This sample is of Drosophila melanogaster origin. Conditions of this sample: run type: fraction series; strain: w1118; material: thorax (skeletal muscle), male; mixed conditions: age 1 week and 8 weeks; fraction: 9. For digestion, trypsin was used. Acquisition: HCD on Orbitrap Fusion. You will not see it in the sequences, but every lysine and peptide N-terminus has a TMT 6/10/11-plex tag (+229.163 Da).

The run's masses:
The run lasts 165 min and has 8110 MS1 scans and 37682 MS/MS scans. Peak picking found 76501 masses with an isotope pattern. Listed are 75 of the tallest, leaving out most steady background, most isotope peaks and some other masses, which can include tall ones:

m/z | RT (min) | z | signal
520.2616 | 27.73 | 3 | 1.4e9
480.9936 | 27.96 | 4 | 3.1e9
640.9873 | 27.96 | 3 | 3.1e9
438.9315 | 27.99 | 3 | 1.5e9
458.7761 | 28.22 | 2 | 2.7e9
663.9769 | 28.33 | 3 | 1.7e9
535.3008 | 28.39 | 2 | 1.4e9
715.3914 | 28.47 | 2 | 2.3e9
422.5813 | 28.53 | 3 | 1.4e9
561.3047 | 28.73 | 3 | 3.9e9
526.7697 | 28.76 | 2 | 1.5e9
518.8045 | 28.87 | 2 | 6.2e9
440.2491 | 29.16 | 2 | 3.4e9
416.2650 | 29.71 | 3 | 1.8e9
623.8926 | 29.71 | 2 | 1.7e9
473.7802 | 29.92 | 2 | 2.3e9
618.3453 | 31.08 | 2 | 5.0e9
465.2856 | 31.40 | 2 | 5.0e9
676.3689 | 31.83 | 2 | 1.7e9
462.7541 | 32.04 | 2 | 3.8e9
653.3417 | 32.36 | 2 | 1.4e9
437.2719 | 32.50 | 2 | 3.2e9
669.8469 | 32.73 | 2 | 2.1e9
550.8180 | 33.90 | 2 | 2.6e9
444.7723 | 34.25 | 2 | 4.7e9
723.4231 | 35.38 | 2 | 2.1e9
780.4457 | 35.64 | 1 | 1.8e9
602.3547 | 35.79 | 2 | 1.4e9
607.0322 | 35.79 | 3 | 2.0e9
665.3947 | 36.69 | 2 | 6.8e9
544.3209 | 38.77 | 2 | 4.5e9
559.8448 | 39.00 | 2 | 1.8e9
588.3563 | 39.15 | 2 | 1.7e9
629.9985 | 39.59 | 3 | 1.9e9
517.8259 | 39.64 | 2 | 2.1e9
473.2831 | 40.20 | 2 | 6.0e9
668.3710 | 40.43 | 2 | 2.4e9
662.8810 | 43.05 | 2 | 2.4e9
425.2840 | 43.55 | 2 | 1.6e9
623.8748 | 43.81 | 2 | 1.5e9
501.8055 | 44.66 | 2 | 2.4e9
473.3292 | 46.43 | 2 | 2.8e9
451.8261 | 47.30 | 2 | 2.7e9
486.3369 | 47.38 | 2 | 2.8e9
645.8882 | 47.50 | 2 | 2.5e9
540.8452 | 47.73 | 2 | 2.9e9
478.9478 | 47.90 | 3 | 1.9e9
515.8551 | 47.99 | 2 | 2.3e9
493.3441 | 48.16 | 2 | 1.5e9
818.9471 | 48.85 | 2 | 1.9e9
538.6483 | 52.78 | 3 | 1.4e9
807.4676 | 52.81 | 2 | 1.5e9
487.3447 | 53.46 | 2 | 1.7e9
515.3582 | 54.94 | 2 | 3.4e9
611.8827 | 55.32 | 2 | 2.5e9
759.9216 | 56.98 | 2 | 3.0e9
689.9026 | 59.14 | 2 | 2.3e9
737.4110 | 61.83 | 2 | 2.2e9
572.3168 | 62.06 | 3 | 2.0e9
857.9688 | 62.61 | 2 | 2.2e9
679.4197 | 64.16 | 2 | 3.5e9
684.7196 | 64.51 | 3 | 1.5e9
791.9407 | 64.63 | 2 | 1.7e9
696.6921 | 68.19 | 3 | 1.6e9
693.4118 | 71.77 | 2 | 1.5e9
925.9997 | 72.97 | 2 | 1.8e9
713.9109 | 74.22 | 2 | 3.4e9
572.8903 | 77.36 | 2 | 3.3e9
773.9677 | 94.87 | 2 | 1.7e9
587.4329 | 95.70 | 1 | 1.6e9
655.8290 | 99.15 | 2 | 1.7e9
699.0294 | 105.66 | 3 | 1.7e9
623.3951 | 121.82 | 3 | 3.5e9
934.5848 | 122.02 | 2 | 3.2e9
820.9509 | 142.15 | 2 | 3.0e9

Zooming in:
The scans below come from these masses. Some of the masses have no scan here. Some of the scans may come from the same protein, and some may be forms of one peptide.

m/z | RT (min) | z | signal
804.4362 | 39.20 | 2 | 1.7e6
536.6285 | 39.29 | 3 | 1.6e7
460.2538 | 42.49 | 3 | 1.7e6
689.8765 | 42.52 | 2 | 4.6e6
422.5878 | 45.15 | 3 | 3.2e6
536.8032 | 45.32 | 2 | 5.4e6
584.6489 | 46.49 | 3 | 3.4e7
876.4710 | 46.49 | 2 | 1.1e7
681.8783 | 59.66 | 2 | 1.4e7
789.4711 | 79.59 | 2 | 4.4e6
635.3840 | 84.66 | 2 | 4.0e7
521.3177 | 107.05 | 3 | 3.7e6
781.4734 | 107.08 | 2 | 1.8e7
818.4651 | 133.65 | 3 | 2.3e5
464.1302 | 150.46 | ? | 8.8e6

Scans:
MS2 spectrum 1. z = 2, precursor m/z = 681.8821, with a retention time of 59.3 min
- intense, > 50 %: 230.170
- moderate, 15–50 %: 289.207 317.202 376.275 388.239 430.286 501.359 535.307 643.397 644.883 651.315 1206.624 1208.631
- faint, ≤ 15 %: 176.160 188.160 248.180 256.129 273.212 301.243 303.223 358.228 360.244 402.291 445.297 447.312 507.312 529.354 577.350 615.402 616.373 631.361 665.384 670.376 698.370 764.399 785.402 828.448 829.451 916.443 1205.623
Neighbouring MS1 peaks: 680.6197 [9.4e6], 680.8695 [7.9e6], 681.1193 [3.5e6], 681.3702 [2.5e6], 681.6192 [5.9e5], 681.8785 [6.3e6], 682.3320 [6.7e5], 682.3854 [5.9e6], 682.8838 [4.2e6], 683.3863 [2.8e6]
Top candidate: SAFYSMAK
Assignment confidence: very likely, 90%
From: ABC-type glutathione-S-conjugate transporter (MRP, Q7KTC0)
Explained peaks: {"376.28": "y(1)", "447.31": "y(2)", "665.38": "y(4)", "828.45": "y(5)", "317.20": "b(1)", "388.24": "b(2)", "535.31": "b(3)", "698.37": "b(4)", "785.40": "b(5)", "916.44": "b(6)", "430.29": "y(2)-NH3", "289.21": "a(1)", "360.24": "a(2)", "507.31": "a(3)", "670.38": "a(4)", "230.17": "whole tag", "829.45": "y(5) isotope"}

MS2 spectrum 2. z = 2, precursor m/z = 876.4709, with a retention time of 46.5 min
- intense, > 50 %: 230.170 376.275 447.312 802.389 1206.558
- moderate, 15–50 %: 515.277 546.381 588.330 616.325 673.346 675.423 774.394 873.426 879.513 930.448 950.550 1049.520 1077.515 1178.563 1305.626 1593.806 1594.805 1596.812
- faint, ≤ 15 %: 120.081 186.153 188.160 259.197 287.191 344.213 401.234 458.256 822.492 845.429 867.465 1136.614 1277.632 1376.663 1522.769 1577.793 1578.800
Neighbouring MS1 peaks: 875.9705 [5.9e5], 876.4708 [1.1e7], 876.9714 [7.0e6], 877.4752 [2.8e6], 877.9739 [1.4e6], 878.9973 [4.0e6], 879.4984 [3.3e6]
Top candidate: GGGGGTGEAGFEVAK
Assignment confidence: near certain, 99%
From: Guanylate binding protein 128up (128up, P32234)
Explained peaks: {"376.28": "y(1)", "447.31": "y(2)", "546.38": "y(3)", "675.42": "y(4)", "822.49": "y(5)", "879.51": "y(6)", "950.55": "y(7)", "1136.61": "y(9)", "287.19": "b(1)", "344.21": "b(2)", "401.23": "b(3)", "458.26": "b(4)", "515.28": "b(5)", "616.33": "b(6)", "673.35": "b(7)", "802.39": "b(8)", "873.43": "b(9)", "930.45": "b(10)", "1077.52": "b(11)", "1206.56": "b(12)", "1305.63": "b(13)", "1376.66": "b(14)", "259.20": "a(1)", "588.33": "a(6)", "774.39": "a(8)", "845.43": "a(9)", "1049.52": "a(11)", "1178.56": "a(12)", "1277.63": "a(13)", "867.47": "precursor-H2O 2+", "120.08": "imm. F", "230.17": "whole tag"}

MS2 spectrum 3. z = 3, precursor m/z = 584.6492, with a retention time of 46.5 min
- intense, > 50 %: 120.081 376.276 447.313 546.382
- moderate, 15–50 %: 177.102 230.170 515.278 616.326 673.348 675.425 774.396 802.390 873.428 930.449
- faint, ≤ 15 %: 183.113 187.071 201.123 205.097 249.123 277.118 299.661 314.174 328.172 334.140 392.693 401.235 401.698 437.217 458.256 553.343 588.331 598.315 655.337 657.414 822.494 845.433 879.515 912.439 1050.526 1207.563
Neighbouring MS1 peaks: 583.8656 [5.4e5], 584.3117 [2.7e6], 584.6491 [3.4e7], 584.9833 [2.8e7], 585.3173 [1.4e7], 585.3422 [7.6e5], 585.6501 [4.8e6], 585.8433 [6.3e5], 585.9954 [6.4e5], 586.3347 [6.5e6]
Same neutral mass as scan 2, in a different charge state and at about the same time. Recurring here: scan 2's b(9), b(10), y(1), y(2), y(3), y(4), y(5) and y(6).
Top candidate: GGGGGTGEAGFEVAK
Assignment confidence: near certain, 99%
From: Guanylate binding protein 128up (128up, P32234)
Explained peaks: {"376.28": "y(1)", "447.31": "y(2)", "546.38": "y(3)", "675.43": "y(4)", "822.49": "y(5)", "879.52": "y(6)", "401.24": "b(3)", "458.26": "b(4)", "515.28": "b(5)", "616.33": "b(6)", "673.35": "b(7)", "802.39": "b(8)", "873.43": "b(9)", "930.45": "b(10)", "657.41": "y(4)-H2O", "598.32": "b(6)-H2O", "655.34": "b(7)-H2O", "912.44": "b(10)-H2O", "588.33": "a(6)", "774.40": "a(8)", "845.43": "a(9)", "177.10": "internal-GF-CO", "187.07": "internal-GE", "205.10": "internal-GF", "249.12": "internal-FE-CO", "277.12": "internal-FE", "334.14": "internal-GFE", "120.08": "imm. F", "230.17": "whole tag"}

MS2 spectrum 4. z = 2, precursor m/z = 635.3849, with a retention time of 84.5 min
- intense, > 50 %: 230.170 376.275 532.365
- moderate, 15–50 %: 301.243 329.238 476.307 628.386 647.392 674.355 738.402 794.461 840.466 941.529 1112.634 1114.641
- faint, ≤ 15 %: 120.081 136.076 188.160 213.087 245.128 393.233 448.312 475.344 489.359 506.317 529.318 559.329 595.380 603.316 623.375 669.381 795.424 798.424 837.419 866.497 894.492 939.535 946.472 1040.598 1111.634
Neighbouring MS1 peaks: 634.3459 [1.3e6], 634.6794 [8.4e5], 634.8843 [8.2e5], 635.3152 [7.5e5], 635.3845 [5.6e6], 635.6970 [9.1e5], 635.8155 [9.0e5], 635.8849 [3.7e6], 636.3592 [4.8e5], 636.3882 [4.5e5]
Top candidate: VFFDGVK
Assignment confidence: near certain, 99%
From: ANON-66Db protein (anon-66Db, P91617)
Explained peaks: {"376.28": "y(1)", "475.34": "y(2)", "532.37": "y(3)", "647.39": "y(4)", "794.46": "y(5)", "941.53": "y(6)", "329.24": "b(1)", "476.31": "b(2)", "623.38": "b(3)", "738.40": "b(4)", "795.42": "b(5)", "894.49": "b(6)", "301.24": "a(1)", "448.31": "a(2)", "595.38": "a(3)", "866.50": "a(6)", "120.08": "imm. F", "230.17": "whole tag"}

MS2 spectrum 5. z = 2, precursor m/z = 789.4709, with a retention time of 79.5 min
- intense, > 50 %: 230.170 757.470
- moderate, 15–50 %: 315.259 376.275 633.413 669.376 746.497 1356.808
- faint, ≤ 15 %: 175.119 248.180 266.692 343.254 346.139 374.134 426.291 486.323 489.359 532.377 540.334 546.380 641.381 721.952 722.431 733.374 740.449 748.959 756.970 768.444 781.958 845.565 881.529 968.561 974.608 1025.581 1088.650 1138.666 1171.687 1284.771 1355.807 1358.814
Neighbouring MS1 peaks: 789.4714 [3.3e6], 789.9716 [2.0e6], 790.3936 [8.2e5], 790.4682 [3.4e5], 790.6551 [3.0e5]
Top candidate: LM(ox)NEVLSGIK
Assignment confidence: near certain, 99%
From: ABC-type glutathione-S-conjugate transporter (MRP, Q7KTC0)
Explained peaks: {"376.28": "y(1)", "489.36": "y(2)", "546.38": "y(3)", "633.41": "y(4)", "746.50": "y(5)", "845.57": "y(6)", "974.61": "y(7)", "1088.65": "y(8)", "343.25": "b(1)", "733.37": "b(4)", "1171.69": "y(9)-CH4SO", "426.29": "b(2)-CH4SO", "540.33": "b(3)-CH4SO", "669.38": "b(4)-CH4SO", "768.44": "b(5)-CH4SO", "881.53": "b(6)-CH4SO", "968.56": "b(7)-CH4SO", "1025.58": "b(8)-CH4SO", "1138.67": "b(9)-CH4SO", "315.26": "a(1)", "757.47": "precursor-CH4SO 2+", "230.17": "whole tag"}

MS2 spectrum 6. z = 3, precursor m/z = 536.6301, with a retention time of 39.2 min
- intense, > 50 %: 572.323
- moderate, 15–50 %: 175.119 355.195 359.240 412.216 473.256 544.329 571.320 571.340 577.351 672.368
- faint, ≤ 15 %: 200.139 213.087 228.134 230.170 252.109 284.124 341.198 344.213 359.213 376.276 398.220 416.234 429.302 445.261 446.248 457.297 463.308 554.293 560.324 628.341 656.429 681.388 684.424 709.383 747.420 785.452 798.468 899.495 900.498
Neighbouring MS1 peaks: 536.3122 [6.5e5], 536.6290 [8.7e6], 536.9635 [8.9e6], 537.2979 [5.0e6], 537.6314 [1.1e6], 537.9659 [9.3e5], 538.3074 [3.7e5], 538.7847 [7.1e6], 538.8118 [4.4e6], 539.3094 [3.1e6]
Top candidate: EGGVHNLTPDALR
Assignment confidence: near certain, 99%
From: ANON-66Db protein (anon-66Db, P91617)
Explained peaks: {"175.12": "y(1)", "359.24": "y(3)", "571.32": "y(5)", "672.37": "y(6)", "785.45": "y(7)", "899.50": "y(8)", "359.21": "b(1)", "416.23": "b(2)", "473.26": "b(3)", "572.32": "b(4)", "709.38": "b(5)", "355.20": "b(5) 2+", "412.22": "b(6) 2+", "554.29": "y(5)-NH3", "398.22": "b(2)-H2O", "445.26": "a(3)", "544.33": "a(4)", "681.39": "a(5)", "200.14": "internal-NL-CO", "213.09": "internal-PD", "228.13": "internal-NL", "252.11": "internal-HN", "284.12": "internal-PDA", "230.17": "whole tag", "900.50": "y(8) isotope"}

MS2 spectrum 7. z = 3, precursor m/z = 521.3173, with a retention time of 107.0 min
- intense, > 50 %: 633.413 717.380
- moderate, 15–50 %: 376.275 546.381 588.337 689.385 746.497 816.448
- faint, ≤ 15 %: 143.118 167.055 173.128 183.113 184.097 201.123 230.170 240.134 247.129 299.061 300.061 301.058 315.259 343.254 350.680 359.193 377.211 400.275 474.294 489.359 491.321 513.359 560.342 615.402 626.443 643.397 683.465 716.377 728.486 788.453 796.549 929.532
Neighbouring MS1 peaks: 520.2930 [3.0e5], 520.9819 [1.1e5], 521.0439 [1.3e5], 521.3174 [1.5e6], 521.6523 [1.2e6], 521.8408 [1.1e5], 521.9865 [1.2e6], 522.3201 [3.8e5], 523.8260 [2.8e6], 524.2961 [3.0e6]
Relative to scan 5, the neutral mass is about 16.00 Da lighter. The peaks in common include scan 5's b(1), y(1), y(2), y(3), y(4) and y(5). Shifted by that mass: that scan's b(4) to 717.38.
Top candidate: LMNEVLSGIK
Assignment confidence: near certain, 99%
From: ABC-type glutathione-S-conjugate transporter (MRP, Q7KTC0)
Explained peaks: {"376.28": "y(1)", "489.36": "y(2)", "546.38": "y(3)", "633.41": "y(4)", "746.50": "y(5)", "343.25": "b(1)", "474.29": "b(2)", "588.34": "b(3)", "717.38": "b(4)", "816.45": "b(5)", "929.53": "b(6)", "615.40": "y(4)-H2O", "728.49": "y(5)-H2O", "315.26": "a(1)", "560.34": "a(3)", "689.39": "a(4)", "788.45": "a(5)", "173.13": "internal-LS-CO", "183.11": "internal-LS-H2O", "201.12": "internal-LS", "230.17": "whole tag"}

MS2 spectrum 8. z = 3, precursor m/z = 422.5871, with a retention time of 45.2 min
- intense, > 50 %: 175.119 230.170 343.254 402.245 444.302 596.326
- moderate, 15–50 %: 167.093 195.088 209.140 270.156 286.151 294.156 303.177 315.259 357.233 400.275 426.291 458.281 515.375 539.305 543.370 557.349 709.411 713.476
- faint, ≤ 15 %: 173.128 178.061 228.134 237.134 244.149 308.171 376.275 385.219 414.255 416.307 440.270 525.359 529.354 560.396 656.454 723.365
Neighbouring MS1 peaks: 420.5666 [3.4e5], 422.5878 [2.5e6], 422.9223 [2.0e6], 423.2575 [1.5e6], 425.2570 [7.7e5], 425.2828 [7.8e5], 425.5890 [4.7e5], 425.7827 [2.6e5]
Top candidate: LDVLGHGIGR
Assignment confidence: near certain, 99%
From: Ring canal kelch protein (kel, Q04652)
Explained peaks: {"175.12": "y(1)", "402.25": "y(4)", "539.31": "y(5)", "270.16": "y(5) 2+", "596.33": "y(6)", "709.41": "y(7)", "343.25": "b(1)", "458.28": "b(2)", "557.35": "b(3)", "385.22": "y(4)-NH3", "440.27": "b(2)-H2O", "315.26": "a(1)", "529.35": "a(3)", "167.09": "internal-GH-CO", "195.09": "internal-GH", "228.13": "internal-GIG", "308.17": "internal-LGH", "230.17": "whole tag"}

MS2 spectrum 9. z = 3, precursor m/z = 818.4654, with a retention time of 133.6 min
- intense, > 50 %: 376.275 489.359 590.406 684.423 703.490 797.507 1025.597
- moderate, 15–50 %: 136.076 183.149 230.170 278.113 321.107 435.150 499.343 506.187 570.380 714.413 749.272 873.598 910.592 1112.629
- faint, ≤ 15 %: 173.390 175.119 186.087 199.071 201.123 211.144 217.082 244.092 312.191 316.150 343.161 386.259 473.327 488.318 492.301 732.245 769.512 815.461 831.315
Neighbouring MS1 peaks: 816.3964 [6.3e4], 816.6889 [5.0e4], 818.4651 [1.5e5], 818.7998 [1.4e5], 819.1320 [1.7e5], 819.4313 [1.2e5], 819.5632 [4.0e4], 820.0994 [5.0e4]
Top candidate: GVLANLISESQSPLTPESIIR
Assignment confidence: near certain, 99%
From: Gamma-tubulin complex component (Q5BIB1)
Explained peaks: {"175.12": "y(1)", "488.32": "y(4)", "714.41": "y(6)", "815.46": "y(7)", "1025.60": "y(9)", "1112.63": "y(10)", "386.26": "b(2)", "499.34": "b(3)", "570.38": "b(4)", "684.42": "b(5)", "797.51": "b(6)", "910.59": "b(7)", "769.51": "a(6)", "312.19": "internal-PLT", "230.17": "whole tag"}

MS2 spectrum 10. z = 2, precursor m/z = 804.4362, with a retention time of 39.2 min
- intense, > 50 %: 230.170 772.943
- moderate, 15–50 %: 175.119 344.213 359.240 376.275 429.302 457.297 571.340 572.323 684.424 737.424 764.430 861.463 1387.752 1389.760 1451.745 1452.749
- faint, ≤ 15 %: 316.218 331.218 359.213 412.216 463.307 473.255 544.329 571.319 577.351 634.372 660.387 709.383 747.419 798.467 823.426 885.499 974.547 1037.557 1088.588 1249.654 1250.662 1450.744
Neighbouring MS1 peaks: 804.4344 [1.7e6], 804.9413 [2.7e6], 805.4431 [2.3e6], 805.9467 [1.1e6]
Same neutral mass as scan 6, at another charge and at about the same time. Recurring here: that scan's b(1), b(3), b(4), b(5), b(6) 2+, y(1), y(3) and y(5).
Top candidate: EGGVHNLTPDALR
Assignment confidence: near certain, 99%
From: ANON-66Db protein (anon-66Db, P91617)
Explained peaks: {"175.12": "y(1)", "359.24": "y(3)", "571.32": "y(5)", "359.21": "b(1)", "473.26": "b(3)", "572.32": "b(4)", "709.38": "b(5)", "823.43": "b(6)", "412.22": "b(6) 2+", "1037.56": "b(8)", "331.22": "a(1)", "544.33": "a(4)", "230.17": "whole tag"}

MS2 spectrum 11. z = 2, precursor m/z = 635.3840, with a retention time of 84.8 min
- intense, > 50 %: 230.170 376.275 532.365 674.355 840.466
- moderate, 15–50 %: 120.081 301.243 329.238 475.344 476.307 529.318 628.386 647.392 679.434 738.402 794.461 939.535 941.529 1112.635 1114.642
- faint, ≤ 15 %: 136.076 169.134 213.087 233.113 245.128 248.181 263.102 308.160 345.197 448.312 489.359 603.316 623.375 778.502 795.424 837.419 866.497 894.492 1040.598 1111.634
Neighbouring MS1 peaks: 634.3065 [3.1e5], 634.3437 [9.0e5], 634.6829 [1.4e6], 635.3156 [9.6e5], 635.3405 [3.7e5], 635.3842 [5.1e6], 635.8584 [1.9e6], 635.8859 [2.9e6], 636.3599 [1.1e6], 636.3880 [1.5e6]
Same precursor as scan 4 and at about the same time. The peaks in common include that scan's b(5), b(6), y(1), y(2), y(3), y(4), y(5) and y(6).
Top candidate: VFFDGVK
Assignment confidence: near certain, 99%
From: ANON-66Db protein (anon-66Db, P91617)
Explained peaks: {"376.28": "y(1)", "475.34": "y(2)", "532.37": "y(3)", "647.39": "y(4)", "794.46": "y(5)", "941.53": "y(6)", "329.24": "b(1)", "476.31": "b(2)", "623.38": "b(3)", "738.40": "b(4)", "795.42": "b(5)", "894.49": "b(6)", "301.24": "a(1)", "448.31": "a(2)", "866.50": "a(6)", "263.10": "internal-FD", "120.08": "imm. F", "230.17": "whole tag"}

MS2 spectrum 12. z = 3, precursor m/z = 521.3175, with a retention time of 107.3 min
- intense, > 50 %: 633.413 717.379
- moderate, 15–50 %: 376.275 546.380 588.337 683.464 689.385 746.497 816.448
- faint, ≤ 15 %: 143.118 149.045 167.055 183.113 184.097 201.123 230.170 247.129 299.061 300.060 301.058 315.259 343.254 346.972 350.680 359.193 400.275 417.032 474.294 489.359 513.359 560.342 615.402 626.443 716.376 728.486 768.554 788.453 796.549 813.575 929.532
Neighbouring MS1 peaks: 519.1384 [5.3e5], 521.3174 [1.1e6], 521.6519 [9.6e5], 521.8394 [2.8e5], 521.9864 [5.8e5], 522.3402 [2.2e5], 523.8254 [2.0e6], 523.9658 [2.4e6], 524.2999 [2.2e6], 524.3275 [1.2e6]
Same precursor as scan 7 and at about the same time. Shared peaks include scan 7's b(4), b(5), b(6), y(1), y(2), y(3), y(4) and y(5).
Top candidate: LMNEVLSGIK
Assignment confidence: near certain, 99%
From: ABC-type glutathione-S-conjugate transporter (MRP, Q7KTC0)
Explained peaks: {"376.28": "y(1)", "489.36": "y(2)", "546.38": "y(3)", "633.41": "y(4)", "746.50": "y(5)", "343.25": "b(1)", "474.29": "b(2)", "588.34": "b(3)", "717.38": "b(4)", "816.45": "b(5)", "929.53": "b(6)", "615.40": "y(4)-H2O", "728.49": "y(5)-H2O", "315.26": "a(1)", "560.34": "a(3)", "689.39": "a(4)", "788.45": "a(5)", "183.11": "internal-LS-H2O", "201.12": "internal-LS", "230.17": "whole tag"}

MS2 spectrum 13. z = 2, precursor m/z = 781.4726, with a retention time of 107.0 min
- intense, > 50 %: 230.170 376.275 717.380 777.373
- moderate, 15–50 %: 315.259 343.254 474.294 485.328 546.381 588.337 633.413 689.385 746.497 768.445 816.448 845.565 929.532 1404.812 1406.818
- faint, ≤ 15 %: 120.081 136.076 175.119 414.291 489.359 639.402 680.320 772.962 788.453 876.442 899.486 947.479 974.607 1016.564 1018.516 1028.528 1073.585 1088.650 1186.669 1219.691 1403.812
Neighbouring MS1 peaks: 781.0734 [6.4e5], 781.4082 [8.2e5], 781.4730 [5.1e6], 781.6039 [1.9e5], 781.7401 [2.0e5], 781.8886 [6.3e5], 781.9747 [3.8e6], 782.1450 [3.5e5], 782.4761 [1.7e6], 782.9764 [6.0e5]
The same neutral mass as scan 12, at another charge and at about the same time. Recurring here: that scan's b(4), b(5), b(6), y(1), y(2), y(3), y(4) and y(5).
Top candidate: LMNEVLSGIK
Assignment confidence: near certain, 99%
From: ABC-type glutathione-S-conjugate transporter (MRP, Q7KTC0)
Explained peaks: {"376.28": "y(1)", "489.36": "y(2)", "546.38": "y(3)", "633.41": "y(4)", "746.50": "y(5)", "845.57": "y(6)", "974.61": "y(7)", "1088.65": "y(8)", "1219.69": "y(9)", "343.25": "b(1)", "474.29": "b(2)", "588.34": "b(3)", "717.38": "b(4)", "816.45": "b(5)", "929.53": "b(6)", "1016.56": "b(7)", "1073.59": "b(8)", "1186.67": "b(9)", "315.26": "a(1)", "689.39": "a(4)", "788.45": "a(5)", "772.96": "precursor-NH3 2+", "230.17": "whole tag"}

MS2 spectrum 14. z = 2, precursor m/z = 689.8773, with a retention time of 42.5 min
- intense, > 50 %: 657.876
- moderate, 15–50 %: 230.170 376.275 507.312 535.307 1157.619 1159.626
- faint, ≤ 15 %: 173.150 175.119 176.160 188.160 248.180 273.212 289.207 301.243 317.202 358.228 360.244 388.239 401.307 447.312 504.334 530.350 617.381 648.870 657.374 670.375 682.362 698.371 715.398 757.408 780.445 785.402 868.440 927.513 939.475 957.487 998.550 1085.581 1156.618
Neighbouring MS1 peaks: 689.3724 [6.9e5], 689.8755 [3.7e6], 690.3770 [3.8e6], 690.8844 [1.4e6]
Against scan 1, this peptide measures about 15.99 Da heavier. The peaks in common include scan 1's b(1), b(2), b(3), b(4), b(5), y(1) and y(2).
Top candidate: SAFYSM(ox)AK
Assignment confidence: near certain, 99%
From: ABC-type glutathione-S-conjugate transporter (MRP, Q7KTC0)
Explained peaks: {"376.28": "y(1)", "447.31": "y(2)", "317.20": "b(1)", "388.24": "b(2)", "535.31": "b(3)", "698.37": "b(4)", "785.40": "b(5)", "530.35": "y(3)-CH4SO", "617.38": "y(4)-CH4SO", "780.45": "y(5)-CH4SO", "927.51": "y(6)-CH4SO", "998.55": "y(7)-CH4SO", "868.44": "b(6)-CH4SO", "939.48": "b(7)-CH4SO", "289.21": "a(1)", "360.24": "a(2)", "507.31": "a(3)", "670.38": "a(4)", "757.41": "a(5)", "657.88": "precursor-CH4SO 2+", "230.17": "whole tag"}

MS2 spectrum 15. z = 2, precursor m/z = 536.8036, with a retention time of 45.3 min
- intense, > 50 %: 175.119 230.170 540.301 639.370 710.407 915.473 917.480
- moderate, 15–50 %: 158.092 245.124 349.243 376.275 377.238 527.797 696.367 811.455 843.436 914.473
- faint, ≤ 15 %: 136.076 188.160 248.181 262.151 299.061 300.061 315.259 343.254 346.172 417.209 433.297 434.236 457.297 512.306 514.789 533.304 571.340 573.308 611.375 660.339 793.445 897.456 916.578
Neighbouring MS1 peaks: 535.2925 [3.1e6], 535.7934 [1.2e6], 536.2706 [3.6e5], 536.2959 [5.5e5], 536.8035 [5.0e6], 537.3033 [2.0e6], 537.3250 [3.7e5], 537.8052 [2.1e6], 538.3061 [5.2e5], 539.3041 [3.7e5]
Top candidate: FYVATSR
Assignment confidence: near certain, 99%
From: ABC-type glutathione-S-conjugate transporter (MRP, Q7KTC0)
Explained peaks: {"175.12": "y(1)", "262.15": "y(2)", "434.24": "y(4)", "533.30": "y(5)", "696.37": "y(6)", "377.24": "b(1)", "540.30": "b(2)", "639.37": "b(3)", "710.41": "b(4)", "811.46": "b(5)", "158.09": "y(1)-NH3", "245.12": "y(2)-NH3", "346.17": "y(3)-NH3", "417.21": "y(4)-NH3", "793.45": "b(5)-H2O", "349.24": "a(1)", "512.31": "a(2)", "611.38": "a(3)", "527.80": "precursor-H2O 2+", "136.08": "imm. Y", "230.17": "whole tag"}

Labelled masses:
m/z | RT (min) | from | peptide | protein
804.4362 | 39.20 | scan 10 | EGGVHNLTPDALR | anon-66Db
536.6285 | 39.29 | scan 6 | EGGVHNLTPDALR | anon-66Db
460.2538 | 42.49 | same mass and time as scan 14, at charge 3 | SAFYSM(ox)AK | MRP
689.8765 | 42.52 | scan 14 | SAFYSM(ox)AK | MRP
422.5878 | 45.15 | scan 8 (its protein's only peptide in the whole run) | LDVLGHGIGR | kel (rests on one peptide)
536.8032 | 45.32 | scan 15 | FYVATSR | MRP
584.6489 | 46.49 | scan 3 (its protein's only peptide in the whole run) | GGGGGTGEAGFEVAK | 128up (rests on one peptide)
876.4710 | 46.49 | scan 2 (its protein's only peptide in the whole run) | GGGGGTGEAGFEVAK | 128up (rests on one peptide)
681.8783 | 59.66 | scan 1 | SAFYSMAK | MRP
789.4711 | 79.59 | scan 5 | LM(ox)NEVLSGIK | MRP
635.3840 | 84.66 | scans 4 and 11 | VFFDGVK | anon-66Db
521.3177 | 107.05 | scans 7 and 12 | LMNEVLSGIK | MRP
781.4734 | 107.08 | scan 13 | LMNEVLSGIK | MRP
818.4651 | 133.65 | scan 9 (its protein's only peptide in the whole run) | GVLANLISESQSPLTPESIIR | Gamma-tubulin complex component (Q5BIB1) (rests on one peptide)
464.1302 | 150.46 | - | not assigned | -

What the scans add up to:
- Scans 1, 5, 7, 12, 13, 14 and 15: 3 peptides of ABC-type glutathione-S-conjugate transporter (MRP, Q7KTC0). These scans cover residues 513-522, 1149-1155 and 1537-1544 of its 1549 residues.
- Scans 4, 6, 10 and 11: 2 peptides of ANON-66Db protein (anon-66Db, P91617). These scans cover residues 158-164 and 360-372 of its 436 residues.